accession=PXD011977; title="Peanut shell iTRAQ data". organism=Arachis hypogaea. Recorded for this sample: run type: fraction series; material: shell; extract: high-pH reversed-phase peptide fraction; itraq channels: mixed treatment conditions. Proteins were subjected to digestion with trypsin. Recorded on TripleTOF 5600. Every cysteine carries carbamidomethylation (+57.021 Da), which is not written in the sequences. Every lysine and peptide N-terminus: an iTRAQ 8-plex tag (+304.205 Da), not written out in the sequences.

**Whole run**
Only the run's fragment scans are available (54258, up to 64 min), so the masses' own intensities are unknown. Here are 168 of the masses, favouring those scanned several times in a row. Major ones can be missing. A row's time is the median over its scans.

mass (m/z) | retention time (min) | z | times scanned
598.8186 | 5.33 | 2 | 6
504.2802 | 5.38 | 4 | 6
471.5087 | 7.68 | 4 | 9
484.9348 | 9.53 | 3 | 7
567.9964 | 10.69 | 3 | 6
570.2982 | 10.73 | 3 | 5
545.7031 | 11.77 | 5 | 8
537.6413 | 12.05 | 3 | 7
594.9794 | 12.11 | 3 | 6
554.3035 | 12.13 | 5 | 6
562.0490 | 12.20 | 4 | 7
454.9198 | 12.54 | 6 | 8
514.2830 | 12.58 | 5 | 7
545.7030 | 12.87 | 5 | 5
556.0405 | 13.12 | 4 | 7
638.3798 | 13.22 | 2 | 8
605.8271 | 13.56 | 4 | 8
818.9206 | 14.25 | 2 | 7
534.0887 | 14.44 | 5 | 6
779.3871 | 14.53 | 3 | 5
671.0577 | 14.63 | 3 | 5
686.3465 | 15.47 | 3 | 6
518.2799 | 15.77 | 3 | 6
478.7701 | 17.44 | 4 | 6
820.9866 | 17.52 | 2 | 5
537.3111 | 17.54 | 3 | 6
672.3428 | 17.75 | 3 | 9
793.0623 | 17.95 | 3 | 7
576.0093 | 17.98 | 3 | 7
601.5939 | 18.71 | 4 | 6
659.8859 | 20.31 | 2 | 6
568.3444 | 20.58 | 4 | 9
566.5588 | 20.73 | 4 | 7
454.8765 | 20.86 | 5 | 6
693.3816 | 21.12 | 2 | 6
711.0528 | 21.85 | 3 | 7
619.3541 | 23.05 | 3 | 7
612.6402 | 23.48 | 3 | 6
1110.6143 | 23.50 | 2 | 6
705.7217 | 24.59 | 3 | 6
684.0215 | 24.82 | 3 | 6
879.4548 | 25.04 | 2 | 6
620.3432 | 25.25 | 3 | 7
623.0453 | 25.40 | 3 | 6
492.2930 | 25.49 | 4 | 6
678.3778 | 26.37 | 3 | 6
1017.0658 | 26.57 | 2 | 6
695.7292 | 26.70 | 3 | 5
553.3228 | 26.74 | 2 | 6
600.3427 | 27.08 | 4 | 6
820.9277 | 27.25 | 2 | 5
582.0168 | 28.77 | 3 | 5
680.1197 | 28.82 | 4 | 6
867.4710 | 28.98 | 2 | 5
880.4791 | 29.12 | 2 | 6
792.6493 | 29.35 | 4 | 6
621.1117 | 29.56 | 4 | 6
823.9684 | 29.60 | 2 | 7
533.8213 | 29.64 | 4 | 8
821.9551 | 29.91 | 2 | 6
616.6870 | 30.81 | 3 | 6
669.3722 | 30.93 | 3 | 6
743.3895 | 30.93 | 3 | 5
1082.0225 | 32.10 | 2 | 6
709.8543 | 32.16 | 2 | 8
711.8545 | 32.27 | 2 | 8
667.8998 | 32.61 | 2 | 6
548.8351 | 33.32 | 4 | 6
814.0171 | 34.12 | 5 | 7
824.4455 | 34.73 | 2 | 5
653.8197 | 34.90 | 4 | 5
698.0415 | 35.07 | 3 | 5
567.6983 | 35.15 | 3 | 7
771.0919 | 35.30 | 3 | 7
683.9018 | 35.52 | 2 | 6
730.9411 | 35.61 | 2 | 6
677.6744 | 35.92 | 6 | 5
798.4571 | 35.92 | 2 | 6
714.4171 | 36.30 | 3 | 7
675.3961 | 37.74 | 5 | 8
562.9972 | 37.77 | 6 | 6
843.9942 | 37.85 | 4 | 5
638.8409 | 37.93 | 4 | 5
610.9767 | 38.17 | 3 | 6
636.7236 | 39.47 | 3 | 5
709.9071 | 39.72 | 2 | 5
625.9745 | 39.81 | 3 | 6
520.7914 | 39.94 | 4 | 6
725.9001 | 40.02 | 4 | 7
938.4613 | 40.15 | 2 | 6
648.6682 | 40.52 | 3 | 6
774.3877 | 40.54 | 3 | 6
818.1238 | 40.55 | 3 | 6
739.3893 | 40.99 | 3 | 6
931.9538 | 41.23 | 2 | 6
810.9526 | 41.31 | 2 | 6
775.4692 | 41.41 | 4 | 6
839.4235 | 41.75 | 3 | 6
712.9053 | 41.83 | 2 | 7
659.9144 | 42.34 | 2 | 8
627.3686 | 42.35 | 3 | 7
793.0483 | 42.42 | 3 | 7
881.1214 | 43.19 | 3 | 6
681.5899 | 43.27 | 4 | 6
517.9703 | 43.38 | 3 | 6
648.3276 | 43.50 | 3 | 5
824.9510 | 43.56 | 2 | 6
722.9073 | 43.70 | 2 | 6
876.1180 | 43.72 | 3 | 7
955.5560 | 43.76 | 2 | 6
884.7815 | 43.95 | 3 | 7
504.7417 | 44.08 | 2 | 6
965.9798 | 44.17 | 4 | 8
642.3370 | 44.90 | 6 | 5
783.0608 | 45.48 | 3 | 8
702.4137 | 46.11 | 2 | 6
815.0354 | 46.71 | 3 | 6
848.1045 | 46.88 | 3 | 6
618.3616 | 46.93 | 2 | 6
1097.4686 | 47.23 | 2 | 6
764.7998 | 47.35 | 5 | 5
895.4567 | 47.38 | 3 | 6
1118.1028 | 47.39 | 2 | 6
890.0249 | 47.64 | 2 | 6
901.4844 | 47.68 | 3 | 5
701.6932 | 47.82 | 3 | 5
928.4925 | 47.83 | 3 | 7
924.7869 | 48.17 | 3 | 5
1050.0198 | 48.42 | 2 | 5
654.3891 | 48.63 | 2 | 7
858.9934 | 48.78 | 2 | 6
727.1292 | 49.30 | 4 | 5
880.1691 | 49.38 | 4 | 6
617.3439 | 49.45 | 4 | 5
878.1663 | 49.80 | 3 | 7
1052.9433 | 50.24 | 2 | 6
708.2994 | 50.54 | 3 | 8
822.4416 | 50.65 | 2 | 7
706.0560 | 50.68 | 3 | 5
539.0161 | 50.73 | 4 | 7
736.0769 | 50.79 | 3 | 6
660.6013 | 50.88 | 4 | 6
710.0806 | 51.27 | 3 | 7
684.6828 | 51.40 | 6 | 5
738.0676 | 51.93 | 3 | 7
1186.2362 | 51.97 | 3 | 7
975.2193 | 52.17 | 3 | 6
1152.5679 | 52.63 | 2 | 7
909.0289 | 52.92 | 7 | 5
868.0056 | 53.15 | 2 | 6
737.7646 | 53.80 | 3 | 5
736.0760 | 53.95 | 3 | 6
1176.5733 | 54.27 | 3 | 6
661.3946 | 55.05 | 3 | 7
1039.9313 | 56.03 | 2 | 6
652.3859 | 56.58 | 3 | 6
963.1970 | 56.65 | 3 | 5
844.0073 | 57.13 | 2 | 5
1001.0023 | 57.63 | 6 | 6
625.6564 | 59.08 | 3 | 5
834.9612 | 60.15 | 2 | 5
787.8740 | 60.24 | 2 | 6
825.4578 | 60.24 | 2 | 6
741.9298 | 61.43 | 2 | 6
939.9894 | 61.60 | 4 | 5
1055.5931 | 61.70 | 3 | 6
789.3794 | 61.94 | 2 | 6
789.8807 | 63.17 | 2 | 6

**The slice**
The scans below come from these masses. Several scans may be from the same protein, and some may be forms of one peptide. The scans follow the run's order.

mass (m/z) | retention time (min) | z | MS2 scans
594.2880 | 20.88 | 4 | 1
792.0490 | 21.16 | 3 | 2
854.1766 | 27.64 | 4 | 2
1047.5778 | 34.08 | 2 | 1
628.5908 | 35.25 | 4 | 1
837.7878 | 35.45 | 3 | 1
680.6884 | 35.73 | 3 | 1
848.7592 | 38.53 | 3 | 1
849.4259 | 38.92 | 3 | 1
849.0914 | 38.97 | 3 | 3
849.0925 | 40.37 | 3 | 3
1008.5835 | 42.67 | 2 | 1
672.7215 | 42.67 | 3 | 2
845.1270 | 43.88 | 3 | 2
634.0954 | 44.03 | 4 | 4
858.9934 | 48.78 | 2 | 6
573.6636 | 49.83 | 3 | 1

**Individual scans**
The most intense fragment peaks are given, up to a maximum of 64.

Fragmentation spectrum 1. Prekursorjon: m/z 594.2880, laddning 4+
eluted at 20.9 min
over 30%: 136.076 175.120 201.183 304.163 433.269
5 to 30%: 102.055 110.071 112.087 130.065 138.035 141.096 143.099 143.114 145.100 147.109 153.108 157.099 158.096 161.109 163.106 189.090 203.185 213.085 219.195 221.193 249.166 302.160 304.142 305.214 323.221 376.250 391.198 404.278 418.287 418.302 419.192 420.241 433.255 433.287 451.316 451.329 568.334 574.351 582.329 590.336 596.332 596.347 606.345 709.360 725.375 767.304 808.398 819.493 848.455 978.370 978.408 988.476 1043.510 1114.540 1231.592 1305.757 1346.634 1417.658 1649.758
Top candidate: QYETMAVLRPDMSEDER
Assignment confidence: secure, 99%
Source protein: 30S ribosomal protein S6 alpha (Ahy_A03g013275, A0A445DV31)
Labelled peaks: 136.076 is Y immonium | 304.163 is y2 | 433.269 is b1 | 175.120 is y1 | 305.214 is whole tag | 1417.658 is y12 | 1649.758 is y14 | 596.332 is b2 | 725.375 is b3 | 568.334 is a2 | 978.370 is y8 | 112.087 is R-17 immonium | 102.055 is E immonium | 419.192 is y3 | 1346.634 is y11

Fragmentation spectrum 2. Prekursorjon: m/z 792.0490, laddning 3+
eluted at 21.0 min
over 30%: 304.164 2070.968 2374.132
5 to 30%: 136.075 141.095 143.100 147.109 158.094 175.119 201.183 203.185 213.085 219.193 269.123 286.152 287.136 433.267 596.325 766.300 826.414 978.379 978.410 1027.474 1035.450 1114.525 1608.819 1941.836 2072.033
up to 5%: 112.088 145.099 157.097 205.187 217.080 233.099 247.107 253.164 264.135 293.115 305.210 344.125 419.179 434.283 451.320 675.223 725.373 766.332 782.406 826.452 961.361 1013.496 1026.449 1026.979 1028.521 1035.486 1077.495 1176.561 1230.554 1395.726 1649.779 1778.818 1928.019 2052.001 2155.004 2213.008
Same neutral mass as scan 1, in a different charge state and at about the same time. The peaks in common include that scan's b1, b2, b3, y1, y2, y8 and y14.
Top candidate: QYETMAVLRPDMSEDER
Assignment confidence: secure, 99%
Source protein: 30S ribosomal protein S6 alpha (Ahy_A03g013275, A0A445DV31)
Labelled peaks: 304.164 is y2 | 2374.132 is p | 2070.968 is b15 | 175.119 is y1 | 433.267 is b1 | 766.300 is y6 | 978.379 is y8 | 136.075 is Y immonium | 1941.836 is y16 | 158.094 is y1-17 | 826.414 is b4 | 287.136 is y2-17 | 1608.819 is b11 | 213.085 is int PD | 286.152 is y2-18 | 1027.474 is b15-17^2 | 596.325 is b2 | 1028.521 is b6 | 305.210 is whole tag | 1778.818 is y15 | 112.088 is R-17 immonium | 1649.779 is y14 | 1026.979 is b15-18^2 | 725.373 is b3 | 344.125 is int PDM | 961.361 is y8-17 | 217.080 is int SE | 1230.554 is y10-17 | 675.223 is int PDMSED

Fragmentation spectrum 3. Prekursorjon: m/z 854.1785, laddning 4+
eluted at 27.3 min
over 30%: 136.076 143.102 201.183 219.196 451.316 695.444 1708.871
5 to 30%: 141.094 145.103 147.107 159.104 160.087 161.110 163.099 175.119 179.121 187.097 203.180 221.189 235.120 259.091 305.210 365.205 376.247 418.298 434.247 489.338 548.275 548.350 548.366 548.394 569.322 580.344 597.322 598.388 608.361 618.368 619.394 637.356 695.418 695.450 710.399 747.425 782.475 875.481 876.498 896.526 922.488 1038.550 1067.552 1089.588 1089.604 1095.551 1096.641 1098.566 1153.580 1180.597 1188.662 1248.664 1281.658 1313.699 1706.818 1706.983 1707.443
Top candidate: ALEEQYGGEEELPHTNPGFNNSPFK with an M+1 precursor
Assignment confidence: favoured, 80%
Lower-ranked matches: ALEEQYGGEEELPHTNPGFN[Deamidated]NSPFK - outside chance, 10%; ALEEQYGGEEELPHTN[Deamidated]PGFNNSPFK - outside chance, 5%
Source protein: Glycerol-3-phosphate acyltransferase RAM2 (Ahy_B09g098433, A0A444XR76)
Labelled peaks (top candidate): 451.316 is y1 | 136.076 is Y immonium | 695.444 is y3 | 376.247 is b1 | 618.368 is b3 | 782.475 is y4 | 875.481 is b5 | 598.388 is y2 | 489.338 is b2 | 747.425 is b4 | 1038.550 is b6 | 896.526 is y5 | 1095.551 is b7

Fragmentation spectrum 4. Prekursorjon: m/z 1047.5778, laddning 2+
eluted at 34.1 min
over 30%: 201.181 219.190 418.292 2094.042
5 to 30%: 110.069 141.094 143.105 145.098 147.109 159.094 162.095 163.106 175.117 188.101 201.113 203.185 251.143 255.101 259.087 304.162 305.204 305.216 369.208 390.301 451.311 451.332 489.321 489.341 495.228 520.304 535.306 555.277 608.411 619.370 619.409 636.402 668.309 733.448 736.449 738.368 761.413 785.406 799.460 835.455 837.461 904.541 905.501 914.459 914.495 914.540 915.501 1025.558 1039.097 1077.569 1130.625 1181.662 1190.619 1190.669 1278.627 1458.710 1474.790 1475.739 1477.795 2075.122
Top candidate: LAFYDYIGNNPAK
Assignment confidence: secure, 99%
Source protein: Photosystem II CP47 reaction center protein (psbB, A0A191UJ98)
Labelled peaks: 418.292 is b1 | 619.409 is y3 | 1190.619 is b7 | 451.311 is y1 | 636.402 is b3 | 489.341 is b2 | 799.460 is b4 | 1475.739 is b10 | 390.301 is a1 | 1458.710 is b10-17 | 1077.569 is b6 | 608.411 is a3 | 733.448 is y4 | 914.495 is b5

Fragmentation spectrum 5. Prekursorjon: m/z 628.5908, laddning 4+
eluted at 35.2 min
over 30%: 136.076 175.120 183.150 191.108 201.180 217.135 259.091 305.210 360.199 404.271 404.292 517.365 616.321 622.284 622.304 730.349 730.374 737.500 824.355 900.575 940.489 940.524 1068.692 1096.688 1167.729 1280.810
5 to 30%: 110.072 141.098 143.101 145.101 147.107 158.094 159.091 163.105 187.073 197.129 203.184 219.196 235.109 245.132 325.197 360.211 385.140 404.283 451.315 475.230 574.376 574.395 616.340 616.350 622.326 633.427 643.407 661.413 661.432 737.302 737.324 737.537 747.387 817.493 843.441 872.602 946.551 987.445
Top candidate: KYPVALPFYSN[Deamidated]FDQGR
Assignment confidence: secure, 98%
Source protein: mannosyl-glycoprotein endo-beta-N-acetylglucosaminidase (Ahy_B07g088062, A0A444YDK8)
Labelled peaks: 900.575 is b2 | 1167.729 is b5 | 136.076 is Y immonium | 1096.688 is b4 | 360.199 is y3 | 175.120 is y1 | 824.355 is y7 | 622.304 is y5 | 737.500 is b1 | 1280.810 is b6 | 305.210 is whole tag | 737.324 is y6 | 475.230 is y4 | 158.094 is y1-17

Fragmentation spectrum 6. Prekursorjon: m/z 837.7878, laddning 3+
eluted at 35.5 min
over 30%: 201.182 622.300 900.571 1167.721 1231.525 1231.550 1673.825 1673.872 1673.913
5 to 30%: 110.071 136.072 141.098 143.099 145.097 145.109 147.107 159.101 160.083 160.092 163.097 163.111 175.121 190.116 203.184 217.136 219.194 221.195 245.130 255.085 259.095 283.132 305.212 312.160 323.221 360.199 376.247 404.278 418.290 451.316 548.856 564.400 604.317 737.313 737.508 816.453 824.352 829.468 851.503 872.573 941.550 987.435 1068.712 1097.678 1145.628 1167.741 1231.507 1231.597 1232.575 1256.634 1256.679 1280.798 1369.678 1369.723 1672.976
Same neutral mass as scan 5, at another charge and at about the same time. The peaks in common include scan 5's b2, b5, b6, y1, y3, y5, y6 and y7.
Top candidate: KYPVALPFYSN[Deamidated]FDQGR
Assignment confidence: secure, 99%
Source protein: mannosyl-glycoprotein endo-beta-N-acetylglucosaminidase (Ahy_B07g088062, A0A444YDK8)
Labelled peaks: 622.300 is y5 | 900.571 is b2 | 1231.550 is y10 | 360.199 is y3 | 305.212 is whole tag | 1280.798 is b6 | 175.121 is y1 | 548.856 is b4^2 | 987.435 is y8 | 1167.741 is b5 | 737.508 is b1 | 824.352 is y7 | 737.313 is y6 | 872.573 is a2

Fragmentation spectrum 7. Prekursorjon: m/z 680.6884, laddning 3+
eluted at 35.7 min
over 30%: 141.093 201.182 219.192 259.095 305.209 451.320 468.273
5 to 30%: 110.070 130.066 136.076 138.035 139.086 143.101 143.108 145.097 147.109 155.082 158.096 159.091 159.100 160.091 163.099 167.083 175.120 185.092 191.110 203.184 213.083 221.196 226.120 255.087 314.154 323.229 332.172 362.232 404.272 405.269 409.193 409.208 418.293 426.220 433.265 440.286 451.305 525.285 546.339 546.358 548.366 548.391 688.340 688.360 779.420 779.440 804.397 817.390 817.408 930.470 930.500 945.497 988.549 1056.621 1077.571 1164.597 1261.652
Top candidate: YPDVPSFLEYVHNR
Assignment confidence: secure, 99%
Source protein: Glycerol-3-phosphate acyltransferase RAM2 (Ahy_B09g098433, A0A444XR76)
Labelled peaks: 468.273 is b1 | 136.076 is Y immonium | 110.070 is H immonium | 779.420 is b4 | 175.120 is y1 | 440.286 is a1 | 817.390 is y6 | 688.360 is y5 | 930.470 is y7 | 1261.652 is y10 | 525.285 is y4 | 409.193 is y3-17 | 945.497 is b6-18 | 426.220 is y3 | 409.208 is y6^2 | 1164.597 is y9

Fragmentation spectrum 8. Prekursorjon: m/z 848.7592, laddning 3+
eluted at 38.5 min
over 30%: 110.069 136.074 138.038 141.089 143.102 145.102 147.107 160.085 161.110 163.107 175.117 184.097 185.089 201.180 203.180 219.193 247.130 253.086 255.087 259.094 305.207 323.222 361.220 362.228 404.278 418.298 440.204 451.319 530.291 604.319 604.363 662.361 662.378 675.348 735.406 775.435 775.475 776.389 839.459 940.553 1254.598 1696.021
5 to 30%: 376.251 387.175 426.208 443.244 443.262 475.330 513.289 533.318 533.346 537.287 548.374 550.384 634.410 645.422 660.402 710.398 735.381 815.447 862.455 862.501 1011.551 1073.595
Top candidate: VEEISQTIDSESFTAQNSVR
Assignment confidence: probable, 90%
Source protein: Plastid lipid-associated protein/fibrillin conserved domain-containing protein (Ahy_A04g021162, A0A445DJV5)
Labelled peaks: 404.278 is b1 | 361.220 is y3 | 175.117 is y1 | 305.207 is whole tag | 662.361 is b3 | 775.435 is b4 | 533.318 is b2

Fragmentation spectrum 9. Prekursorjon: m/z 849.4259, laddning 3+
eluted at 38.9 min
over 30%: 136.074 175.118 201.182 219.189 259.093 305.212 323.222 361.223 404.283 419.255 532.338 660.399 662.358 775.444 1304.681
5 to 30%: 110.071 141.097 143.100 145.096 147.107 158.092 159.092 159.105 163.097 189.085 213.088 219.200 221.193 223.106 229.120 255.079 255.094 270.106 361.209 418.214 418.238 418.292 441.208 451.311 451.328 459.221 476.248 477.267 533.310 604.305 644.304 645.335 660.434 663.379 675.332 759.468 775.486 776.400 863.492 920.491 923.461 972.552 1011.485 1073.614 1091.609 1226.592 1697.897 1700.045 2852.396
Top candidate: VEEISQTIDSESFTAQN[Deamidated]SVR with an M+1 precursor
Assignment confidence: probable, 90%
Source protein: Plastid lipid-associated protein/fibrillin conserved domain-containing protein (Ahy_A04g021162, A0A445DJV5)
Labelled peaks: 662.358 is b3 | 175.118 is y1 | 775.444 is b4 | 361.223 is y3 | 404.283 is b1 | 305.212 is whole tag | 1091.609 is b7 | 675.332 is y6 | 476.248 is y4 | 158.092 is y1-17 | 776.400 is y7 | 923.461 is y8 | 604.305 is y5 | 459.221 is y4-17

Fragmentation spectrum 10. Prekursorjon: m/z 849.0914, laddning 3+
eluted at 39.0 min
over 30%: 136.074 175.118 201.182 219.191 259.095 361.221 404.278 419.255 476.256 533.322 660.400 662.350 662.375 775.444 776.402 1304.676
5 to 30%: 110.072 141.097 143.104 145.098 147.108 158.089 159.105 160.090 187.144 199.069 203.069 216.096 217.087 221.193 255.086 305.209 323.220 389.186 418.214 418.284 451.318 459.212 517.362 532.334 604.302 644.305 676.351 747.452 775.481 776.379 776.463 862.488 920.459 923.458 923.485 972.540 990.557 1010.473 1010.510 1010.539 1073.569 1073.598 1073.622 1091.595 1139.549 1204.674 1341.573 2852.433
Compared with scan 8, the neutral mass is about 1.00 Da heavier. Shared peaks include scan 8's b1, b2, b3, b4, y1 and y3.
Top candidate: VEEISQTIDSESFTAQN[Deamidated]SVR
Assignment confidence: probable, 95%
Source protein: Plastid lipid-associated protein/fibrillin conserved domain-containing protein (Ahy_A04g021162, A0A445DJV5)
Labelled peaks: 361.221 is y3 | 662.375 is b3 | 175.118 is y1 | 533.322 is b2 | 404.278 is b1 | 775.444 is b4 | 862.488 is b5 | 990.557 is b6 | 1073.569 is b7-18 | 1010.473 is y9 | 776.379 is y7 | 604.302 is y5 | 923.458 is y8 | 158.089 is y1-17 | 1204.674 is b8 | 1139.549 is y10 | 972.540 is b6-18 | 1341.573 is y12 | 747.452 is a4 | 1091.595 is b7 | 459.212 is y4-17

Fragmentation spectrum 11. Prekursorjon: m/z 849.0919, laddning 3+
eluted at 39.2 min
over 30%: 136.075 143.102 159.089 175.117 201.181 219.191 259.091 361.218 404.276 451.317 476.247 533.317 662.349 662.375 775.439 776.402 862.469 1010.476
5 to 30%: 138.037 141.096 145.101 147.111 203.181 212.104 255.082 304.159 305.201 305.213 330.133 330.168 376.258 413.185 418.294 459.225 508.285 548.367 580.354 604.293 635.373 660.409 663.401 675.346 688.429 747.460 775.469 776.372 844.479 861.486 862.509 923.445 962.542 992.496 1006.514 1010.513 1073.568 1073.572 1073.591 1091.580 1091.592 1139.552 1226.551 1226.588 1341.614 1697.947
The same precursor as scan 10 and at about the same time. Recurring here: that scan's b5, b7, y1, y3, y5, y8, y9 and y10.
Top candidate: VEEISQTIDSESFTAQN[Deamidated]SVR
Assignment confidence: secure, 98%
Source protein: Plastid lipid-associated protein/fibrillin conserved domain-containing protein (Ahy_A04g021162, A0A445DJV5)
Labelled peaks: 361.218 is y3 | 404.276 is b1 | 259.091 is int EE | 662.375 is b3 | 533.317 is b2 | 175.117 is y1 | 476.247 is y4 | 776.402 is y7 | 775.439 is b4 | 862.469 is b5 | 1010.476 is y9 | 1091.592 is b7 | 305.213 is whole tag | 604.293 is y5 | 675.346 is y6 | 923.445 is y8 | 844.479 is b5-18 | 1226.551 is y11 | 1341.614 is y12 | 1073.572 is b7-18 | 459.225 is y4-17 | 1139.552 is y10 | 992.496 is y9-18

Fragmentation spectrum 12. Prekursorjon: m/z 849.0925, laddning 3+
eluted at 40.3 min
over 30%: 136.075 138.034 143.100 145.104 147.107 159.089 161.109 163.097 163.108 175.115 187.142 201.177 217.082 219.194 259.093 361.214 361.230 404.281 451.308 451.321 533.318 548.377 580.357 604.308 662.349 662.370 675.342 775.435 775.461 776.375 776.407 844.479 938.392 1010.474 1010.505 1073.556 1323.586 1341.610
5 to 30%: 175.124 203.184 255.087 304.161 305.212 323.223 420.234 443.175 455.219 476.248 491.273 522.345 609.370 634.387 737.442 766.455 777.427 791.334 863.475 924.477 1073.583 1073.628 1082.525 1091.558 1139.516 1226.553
The same precursor as scan 11. Recurring here: scan 11's b1, b2, b3, y3, y4, y6, y11 and y12.
Top candidate: VEEISQTIDSESFTAQN[Deamidated]SVR
Assignment confidence: secure, 98%
Source protein: Plastid lipid-associated protein/fibrillin conserved domain-containing protein (Ahy_A04g021162, A0A445DJV5)
Labelled peaks: 662.370 is b3 | 404.281 is b1 | 533.318 is b2 | 1010.505 is y9 | 675.342 is y6 | 361.214 is y3 | 1341.610 is y12 | 775.461 is b4 | 844.479 is b5-18 | 776.375 is y7 | 604.308 is y5 | 1323.586 is y12-18 | 1226.553 is y11 | 476.248 is y4 | 1073.583 is b7-18 | 1139.516 is y10 | 305.212 is whole tag

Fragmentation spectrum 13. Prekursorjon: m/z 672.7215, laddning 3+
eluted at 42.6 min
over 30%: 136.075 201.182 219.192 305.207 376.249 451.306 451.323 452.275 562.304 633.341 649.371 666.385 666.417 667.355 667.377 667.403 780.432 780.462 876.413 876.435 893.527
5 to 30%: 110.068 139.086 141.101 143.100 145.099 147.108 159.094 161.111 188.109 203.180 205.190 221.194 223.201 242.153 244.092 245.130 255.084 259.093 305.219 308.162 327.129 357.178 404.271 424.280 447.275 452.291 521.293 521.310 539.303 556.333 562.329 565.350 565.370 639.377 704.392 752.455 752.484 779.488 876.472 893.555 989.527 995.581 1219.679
Top candidate: FSQIIQDTITNK
Assignment confidence: secure, 99%
Source protein: Peroxidase (Ahy_B06g085187, A0A444YTT6)
Labelled peaks: 667.377 is b3 | 780.462 is b4 | 666.417 is y3 | 451.323 is y1 | 452.275 is b1 | 649.371 is b3-18 | 893.527 is b5 | 666.385 is y9-18^2 | 539.303 is b2 | 521.310 is b2-18 | 639.377 is a3 | 562.329 is y7^2 | 565.370 is y2 | 779.488 is y4 | 424.280 is a1 | 357.178 is int IQD | 995.581 is y6 | 1219.679 is b8-18

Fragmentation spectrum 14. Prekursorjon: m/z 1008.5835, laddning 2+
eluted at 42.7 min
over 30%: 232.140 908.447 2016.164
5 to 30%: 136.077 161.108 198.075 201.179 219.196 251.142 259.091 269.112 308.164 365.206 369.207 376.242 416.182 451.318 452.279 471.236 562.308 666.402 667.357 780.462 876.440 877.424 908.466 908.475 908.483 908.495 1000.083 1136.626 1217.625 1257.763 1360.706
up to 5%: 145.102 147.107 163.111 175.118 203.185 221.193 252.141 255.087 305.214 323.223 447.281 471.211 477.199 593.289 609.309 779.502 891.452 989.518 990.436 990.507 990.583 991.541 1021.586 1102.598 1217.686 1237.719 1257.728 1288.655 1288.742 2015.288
The same neutral mass as scan 13, in a different charge state and at about the same time. The peaks in common include that scan's b1, b4, y1, y3 and y4.
Top candidate: FSQIIQDTITNK
Assignment confidence: probable, 90%
Source protein: Peroxidase (Ahy_B06g085187, A0A444YTT6)
Labelled peaks: 2016.164 is p | 452.279 is b1 | 451.318 is y1 | 780.462 is b4 | 1136.626 is b7 | 562.308 is y7^2 | 1000.083 is p-17^2 | 666.402 is y3 | 305.214 is whole tag | 779.502 is y4 | 1021.586 is b6

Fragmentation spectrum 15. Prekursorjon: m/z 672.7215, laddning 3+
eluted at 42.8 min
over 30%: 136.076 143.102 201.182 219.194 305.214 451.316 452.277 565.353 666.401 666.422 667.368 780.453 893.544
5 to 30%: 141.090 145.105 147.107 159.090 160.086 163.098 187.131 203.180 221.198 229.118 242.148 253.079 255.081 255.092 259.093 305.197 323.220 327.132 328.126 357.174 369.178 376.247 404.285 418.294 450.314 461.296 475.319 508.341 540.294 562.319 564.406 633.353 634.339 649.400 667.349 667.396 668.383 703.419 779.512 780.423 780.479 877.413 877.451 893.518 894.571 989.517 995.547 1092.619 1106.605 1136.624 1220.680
Same precursor as scan 13 and at about the same time. Recurring here: that scan's b1, b3, b4, b5, y1 and y7^2.
Top candidate: FSQIIQDTITNK
Assignment confidence: secure, 99%
Source protein: Peroxidase (Ahy_B06g085187, A0A444YTT6)
Labelled peaks: 451.316 is y1 | 667.368 is b3 | 780.453 is b4 | 666.401 is y3 | 565.353 is y2 | 893.544 is b5 | 452.277 is b1 | 1136.624 is b7 | 357.174 is int IQD | 995.547 is y6 | 1106.605 is y7-17 | 562.319 is y7^2

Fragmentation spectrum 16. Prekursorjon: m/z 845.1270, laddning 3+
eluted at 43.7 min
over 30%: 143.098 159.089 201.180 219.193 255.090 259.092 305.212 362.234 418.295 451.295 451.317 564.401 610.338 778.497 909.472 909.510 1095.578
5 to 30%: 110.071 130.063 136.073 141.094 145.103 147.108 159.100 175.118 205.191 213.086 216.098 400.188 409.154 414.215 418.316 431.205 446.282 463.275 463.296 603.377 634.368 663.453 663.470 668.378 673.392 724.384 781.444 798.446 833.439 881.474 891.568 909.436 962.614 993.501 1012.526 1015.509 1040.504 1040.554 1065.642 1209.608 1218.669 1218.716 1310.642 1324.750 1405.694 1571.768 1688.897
Top candidate: GTFGGGQWNTNFALDVIK
Assignment confidence: secure, 99%
Source protein: mannosyl-glycoprotein endo-beta-N-acetylglucosaminidase (Ahy_B07g088062, A0A444YDK8)
Labelled peaks: 909.472 is b7 | 451.317 is y1 | 159.089 is W immonium | 564.401 is y2 | 778.497 is y4 | 305.212 is whole tag | 362.234 is b1 | 881.474 is a7 | 1310.642 is b10 | 962.614 is y6 | 724.384 is b5 | 1571.768 is b12 | 663.470 is y3 | 463.275 is b2 | 1209.608 is b9

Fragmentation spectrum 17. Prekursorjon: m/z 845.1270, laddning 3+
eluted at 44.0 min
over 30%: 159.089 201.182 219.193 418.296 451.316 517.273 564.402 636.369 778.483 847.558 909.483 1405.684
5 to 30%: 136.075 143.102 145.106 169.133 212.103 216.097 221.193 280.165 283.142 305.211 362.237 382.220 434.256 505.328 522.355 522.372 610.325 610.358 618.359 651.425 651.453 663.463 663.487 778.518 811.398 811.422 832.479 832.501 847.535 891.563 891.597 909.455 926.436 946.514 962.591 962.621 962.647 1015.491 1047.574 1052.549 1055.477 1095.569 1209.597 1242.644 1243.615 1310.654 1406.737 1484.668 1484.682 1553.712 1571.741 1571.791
The same precursor as scan 16 and at about the same time. The peaks in common include that scan's b9, b10, b12, y1, y2, y3, y4 and y6.
Top candidate: GTFGGGQWNTNFALDVIK
Assignment confidence: secure, 99%
Source protein: mannosyl-glycoprotein endo-beta-N-acetylglucosaminidase (Ahy_B07g088062, A0A444YDK8)
Labelled peaks: 451.316 is y1 | 564.402 is y2 | 909.483 is b7 | 778.483 is y4 | 159.089 is W immonium | 1571.741 is b12 | 1095.569 is b8 | 305.211 is whole tag | 1209.597 is b9 | 962.621 is y6 | 663.463 is y3 | 891.597 is y5 | 1310.654 is b10 | 610.358 is b3 | 362.237 is b1
Likely co-fragmented peptide: ISMPVNTPGQFEDFFPASSR (3+, m/z 844.42): 505.328 is b2 | 517.273 is y5 | 636.369 is b3 | 926.436 is y8 | 1055.477 is y9 | 1484.682 is y13

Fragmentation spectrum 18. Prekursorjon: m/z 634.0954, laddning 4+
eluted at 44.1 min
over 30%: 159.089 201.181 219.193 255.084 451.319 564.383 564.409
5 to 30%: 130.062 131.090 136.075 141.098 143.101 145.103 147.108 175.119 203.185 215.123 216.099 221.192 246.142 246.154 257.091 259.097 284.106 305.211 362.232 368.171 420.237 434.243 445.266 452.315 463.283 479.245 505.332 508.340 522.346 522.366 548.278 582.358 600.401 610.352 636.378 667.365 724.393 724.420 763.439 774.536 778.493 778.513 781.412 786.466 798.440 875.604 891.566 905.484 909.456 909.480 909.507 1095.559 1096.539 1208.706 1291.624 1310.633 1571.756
Same neutral mass as scan 16, in a different charge state and at about the same time. Recurring here: that scan's b2, b5, b7, b10, b12, y1, y2 and y4.
Top candidate: GTFGGGQWNTNFALDVIK
Assignment confidence: secure, 99%
Source protein: mannosyl-glycoprotein endo-beta-N-acetylglucosaminidase (Ahy_B07g088062, A0A444YDK8)
Labelled peaks: 451.319 is y1 | 159.089 is W immonium | 564.409 is y2 | 909.480 is b7 | 305.211 is whole tag | 463.283 is b2 | 362.232 is b1 | 610.352 is b3 | 1571.756 is b12 | 778.493 is y4 | 667.365 is b4 | 781.412 is b6 | 905.484 is y13^2 | 445.266 is b2-18 | 582.358 is a3 | 724.393 is b5 | 891.566 is y5 | 1310.633 is b10 | 1095.559 is b8

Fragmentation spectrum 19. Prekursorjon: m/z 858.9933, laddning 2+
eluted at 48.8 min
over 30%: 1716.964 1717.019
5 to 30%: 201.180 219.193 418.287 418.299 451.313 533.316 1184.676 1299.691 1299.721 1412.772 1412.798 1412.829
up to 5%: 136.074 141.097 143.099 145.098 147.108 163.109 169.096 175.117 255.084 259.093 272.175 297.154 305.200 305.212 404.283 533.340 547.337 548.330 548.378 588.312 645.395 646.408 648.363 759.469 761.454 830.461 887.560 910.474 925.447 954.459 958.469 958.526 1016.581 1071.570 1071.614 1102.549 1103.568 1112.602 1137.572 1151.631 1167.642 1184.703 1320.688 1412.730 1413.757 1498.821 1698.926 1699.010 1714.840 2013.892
Top candidate: IDLLQEITQSPR
Assignment confidence: secure, 99%
Source protein: CCR4-NOT transcription complex subunit (Ahy_A02g009473, A0A445EHC9)
Labelled peaks: 533.316 is b2 | 418.299 is b1 | 1299.691 is y11 | 1184.676 is y10 | 305.212 is whole tag | 175.117 is y1 | 588.312 is y5 | 1071.570 is y9 | 646.408 is b3 | 272.175 is y2 | 887.560 is b5 | 1167.642 is y10-17 | 1016.581 is b6

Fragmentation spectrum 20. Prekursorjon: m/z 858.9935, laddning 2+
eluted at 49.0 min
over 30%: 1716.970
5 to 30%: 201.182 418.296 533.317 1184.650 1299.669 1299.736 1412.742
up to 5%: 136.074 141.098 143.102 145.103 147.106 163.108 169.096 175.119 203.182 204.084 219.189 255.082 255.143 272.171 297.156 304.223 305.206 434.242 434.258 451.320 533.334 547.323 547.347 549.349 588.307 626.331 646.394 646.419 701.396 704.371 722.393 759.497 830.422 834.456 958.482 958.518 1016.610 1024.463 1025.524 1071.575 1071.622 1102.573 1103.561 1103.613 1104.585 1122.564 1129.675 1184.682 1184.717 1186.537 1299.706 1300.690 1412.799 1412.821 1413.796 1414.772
The same precursor as scan 19 and at about the same time. Recurring here: scan 19's b2, b3, y1, y2, y5, y9, y10 and y11.
Top candidate: IDLLQEITQSPR
Assignment confidence: secure, 99%
Source protein: CCR4-NOT transcription complex subunit (Ahy_A02g009473, A0A445EHC9)
Labelled peaks: 1716.970 is p | 418.296 is b1 | 1184.650 is y10 | 533.317 is b2 | 1299.706 is y11 | 255.143 is y2-17 | 646.419 is b3 | 701.396 is y6 | 175.119 is y1 | 588.307 is y5 | 759.497 is b4 | 830.422 is y7 | 272.171 is y2 | 958.482 is y8 | 1071.575 is y9 | 1129.675 is b7 | 1016.610 is b6

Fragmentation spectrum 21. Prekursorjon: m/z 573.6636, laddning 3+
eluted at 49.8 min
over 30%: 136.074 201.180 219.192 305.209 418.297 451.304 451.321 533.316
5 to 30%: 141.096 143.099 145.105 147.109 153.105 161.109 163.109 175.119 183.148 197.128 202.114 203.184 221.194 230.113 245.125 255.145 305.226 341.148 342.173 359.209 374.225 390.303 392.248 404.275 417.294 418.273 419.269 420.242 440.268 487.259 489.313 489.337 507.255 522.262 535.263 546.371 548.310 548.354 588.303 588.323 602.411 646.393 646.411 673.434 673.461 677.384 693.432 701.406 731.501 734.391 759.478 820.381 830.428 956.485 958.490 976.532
Top candidate: IDLLQEITQSPR with an M+2 precursor
Assignment confidence: secure, 99%
Source protein: CCR4-NOT transcription complex subunit (Ahy_A02g009473, A0A445EHC9)
Labelled peaks: 533.316 is b2 | 418.297 is b1 | 305.209 is whole tag | 255.145 is y2-17 | 588.303 is y5 | 646.411 is b3 | 830.428 is y7 | 958.490 is y8 | 175.119 is y1 | 487.259 is y4 | 701.406 is y6 | 390.303 is a1 | 759.478 is b4 | 359.209 is y3 | 342.173 is y3-17

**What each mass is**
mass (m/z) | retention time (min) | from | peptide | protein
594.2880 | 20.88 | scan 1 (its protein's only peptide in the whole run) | QYETMAVLRPDMSEDER | 30S ribosomal protein S6 alpha (A0A445DV31) (rests on one peptide)
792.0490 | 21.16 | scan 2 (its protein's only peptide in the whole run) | QYETMAVLRPDMSEDER | 30S ribosomal protein S6 alpha (A0A445DV31) (rests on one peptide)
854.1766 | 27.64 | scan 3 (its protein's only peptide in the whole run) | ALEEQYGGEEELPHTNPGFNNSPFK with an M+1 precursor (uncertain) | Glycerol-3-phosphate acyltransferase RAM2 (A0A444XR76) (rests on one peptide)
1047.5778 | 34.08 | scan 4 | LAFYDYIGNNPAK | psbB
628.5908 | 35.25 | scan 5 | KYPVALPFYSN[Deamidated]FDQGR | mannosyl-glycoprotein endo-beta-N-acetylglucosaminidase (A0A444YDK8)
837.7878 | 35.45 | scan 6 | KYPVALPFYSN[Deamidated]FDQGR | mannosyl-glycoprotein endo-beta-N-acetylglucosaminidase (A0A444YDK8)
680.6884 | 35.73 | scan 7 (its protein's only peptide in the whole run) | YPDVPSFLEYVHNR | Glycerol-3-phosphate acyltransferase RAM2 (A0A444XR76) (rests on one peptide)
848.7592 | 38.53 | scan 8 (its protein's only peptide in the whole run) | VEEISQTIDSESFTAQNSVR | Plastid lipid-associated protein/fibrillin conserved domain-containing protein (A0A445DJV5) (rests on one peptide)
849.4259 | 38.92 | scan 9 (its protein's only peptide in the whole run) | VEEISQTIDSESFTAQN[Deamidated]SVR with an M+1 precursor | Plastid lipid-associated protein/fibrillin conserved domain-containing protein (A0A445DJV5) (rests on one peptide)
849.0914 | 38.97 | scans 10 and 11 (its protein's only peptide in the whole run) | VEEISQTIDSESFTAQN[Deamidated]SVR | Plastid lipid-associated protein/fibrillin conserved domain-containing protein (A0A445DJV5) (rests on one peptide)
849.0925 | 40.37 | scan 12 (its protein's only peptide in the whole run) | VEEISQTIDSESFTAQN[Deamidated]SVR | Plastid lipid-associated protein/fibrillin conserved domain-containing protein (A0A445DJV5) (rests on one peptide)
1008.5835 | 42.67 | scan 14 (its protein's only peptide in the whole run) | FSQIIQDTITNK | Peroxidase (A0A444YTT6) (rests on one peptide)
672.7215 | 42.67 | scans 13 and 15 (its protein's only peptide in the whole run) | FSQIIQDTITNK | Peroxidase (A0A444YTT6) (rests on one peptide)
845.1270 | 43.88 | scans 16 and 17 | GTFGGGQWNTNFALDVIK | mannosyl-glycoprotein endo-beta-N-acetylglucosaminidase (A0A444YDK8)
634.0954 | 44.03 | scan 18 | GTFGGGQWNTNFALDVIK | mannosyl-glycoprotein endo-beta-N-acetylglucosaminidase (A0A444YDK8)
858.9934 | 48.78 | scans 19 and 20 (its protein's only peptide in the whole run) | IDLLQEITQSPR | CCR4-NOT transcription complex subunit (A0A445EHC9) (rests on one peptide)
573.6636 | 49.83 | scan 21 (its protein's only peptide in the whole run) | IDLLQEITQSPR with an M+2 precursor | CCR4-NOT transcription complex subunit (A0A445EHC9) (rests on one peptide)

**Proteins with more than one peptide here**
- Scans 3 and 7: 2 peptides of Glycerol-3-phosphate acyltransferase RAM2 (Ahy_B09g098433, A0A444XR76). These scans cover residues 477-501 and 780-793 of its 1629 residues.
- Scans 5, 6, 16, 17 and 18: 2 peptides of mannosyl-glycoprotein endo-beta-N-acetylglucosaminidase (Ahy_B07g088062, A0A444YDK8). These scans cover residues 757-774 and 817-832 of its 1145 residues.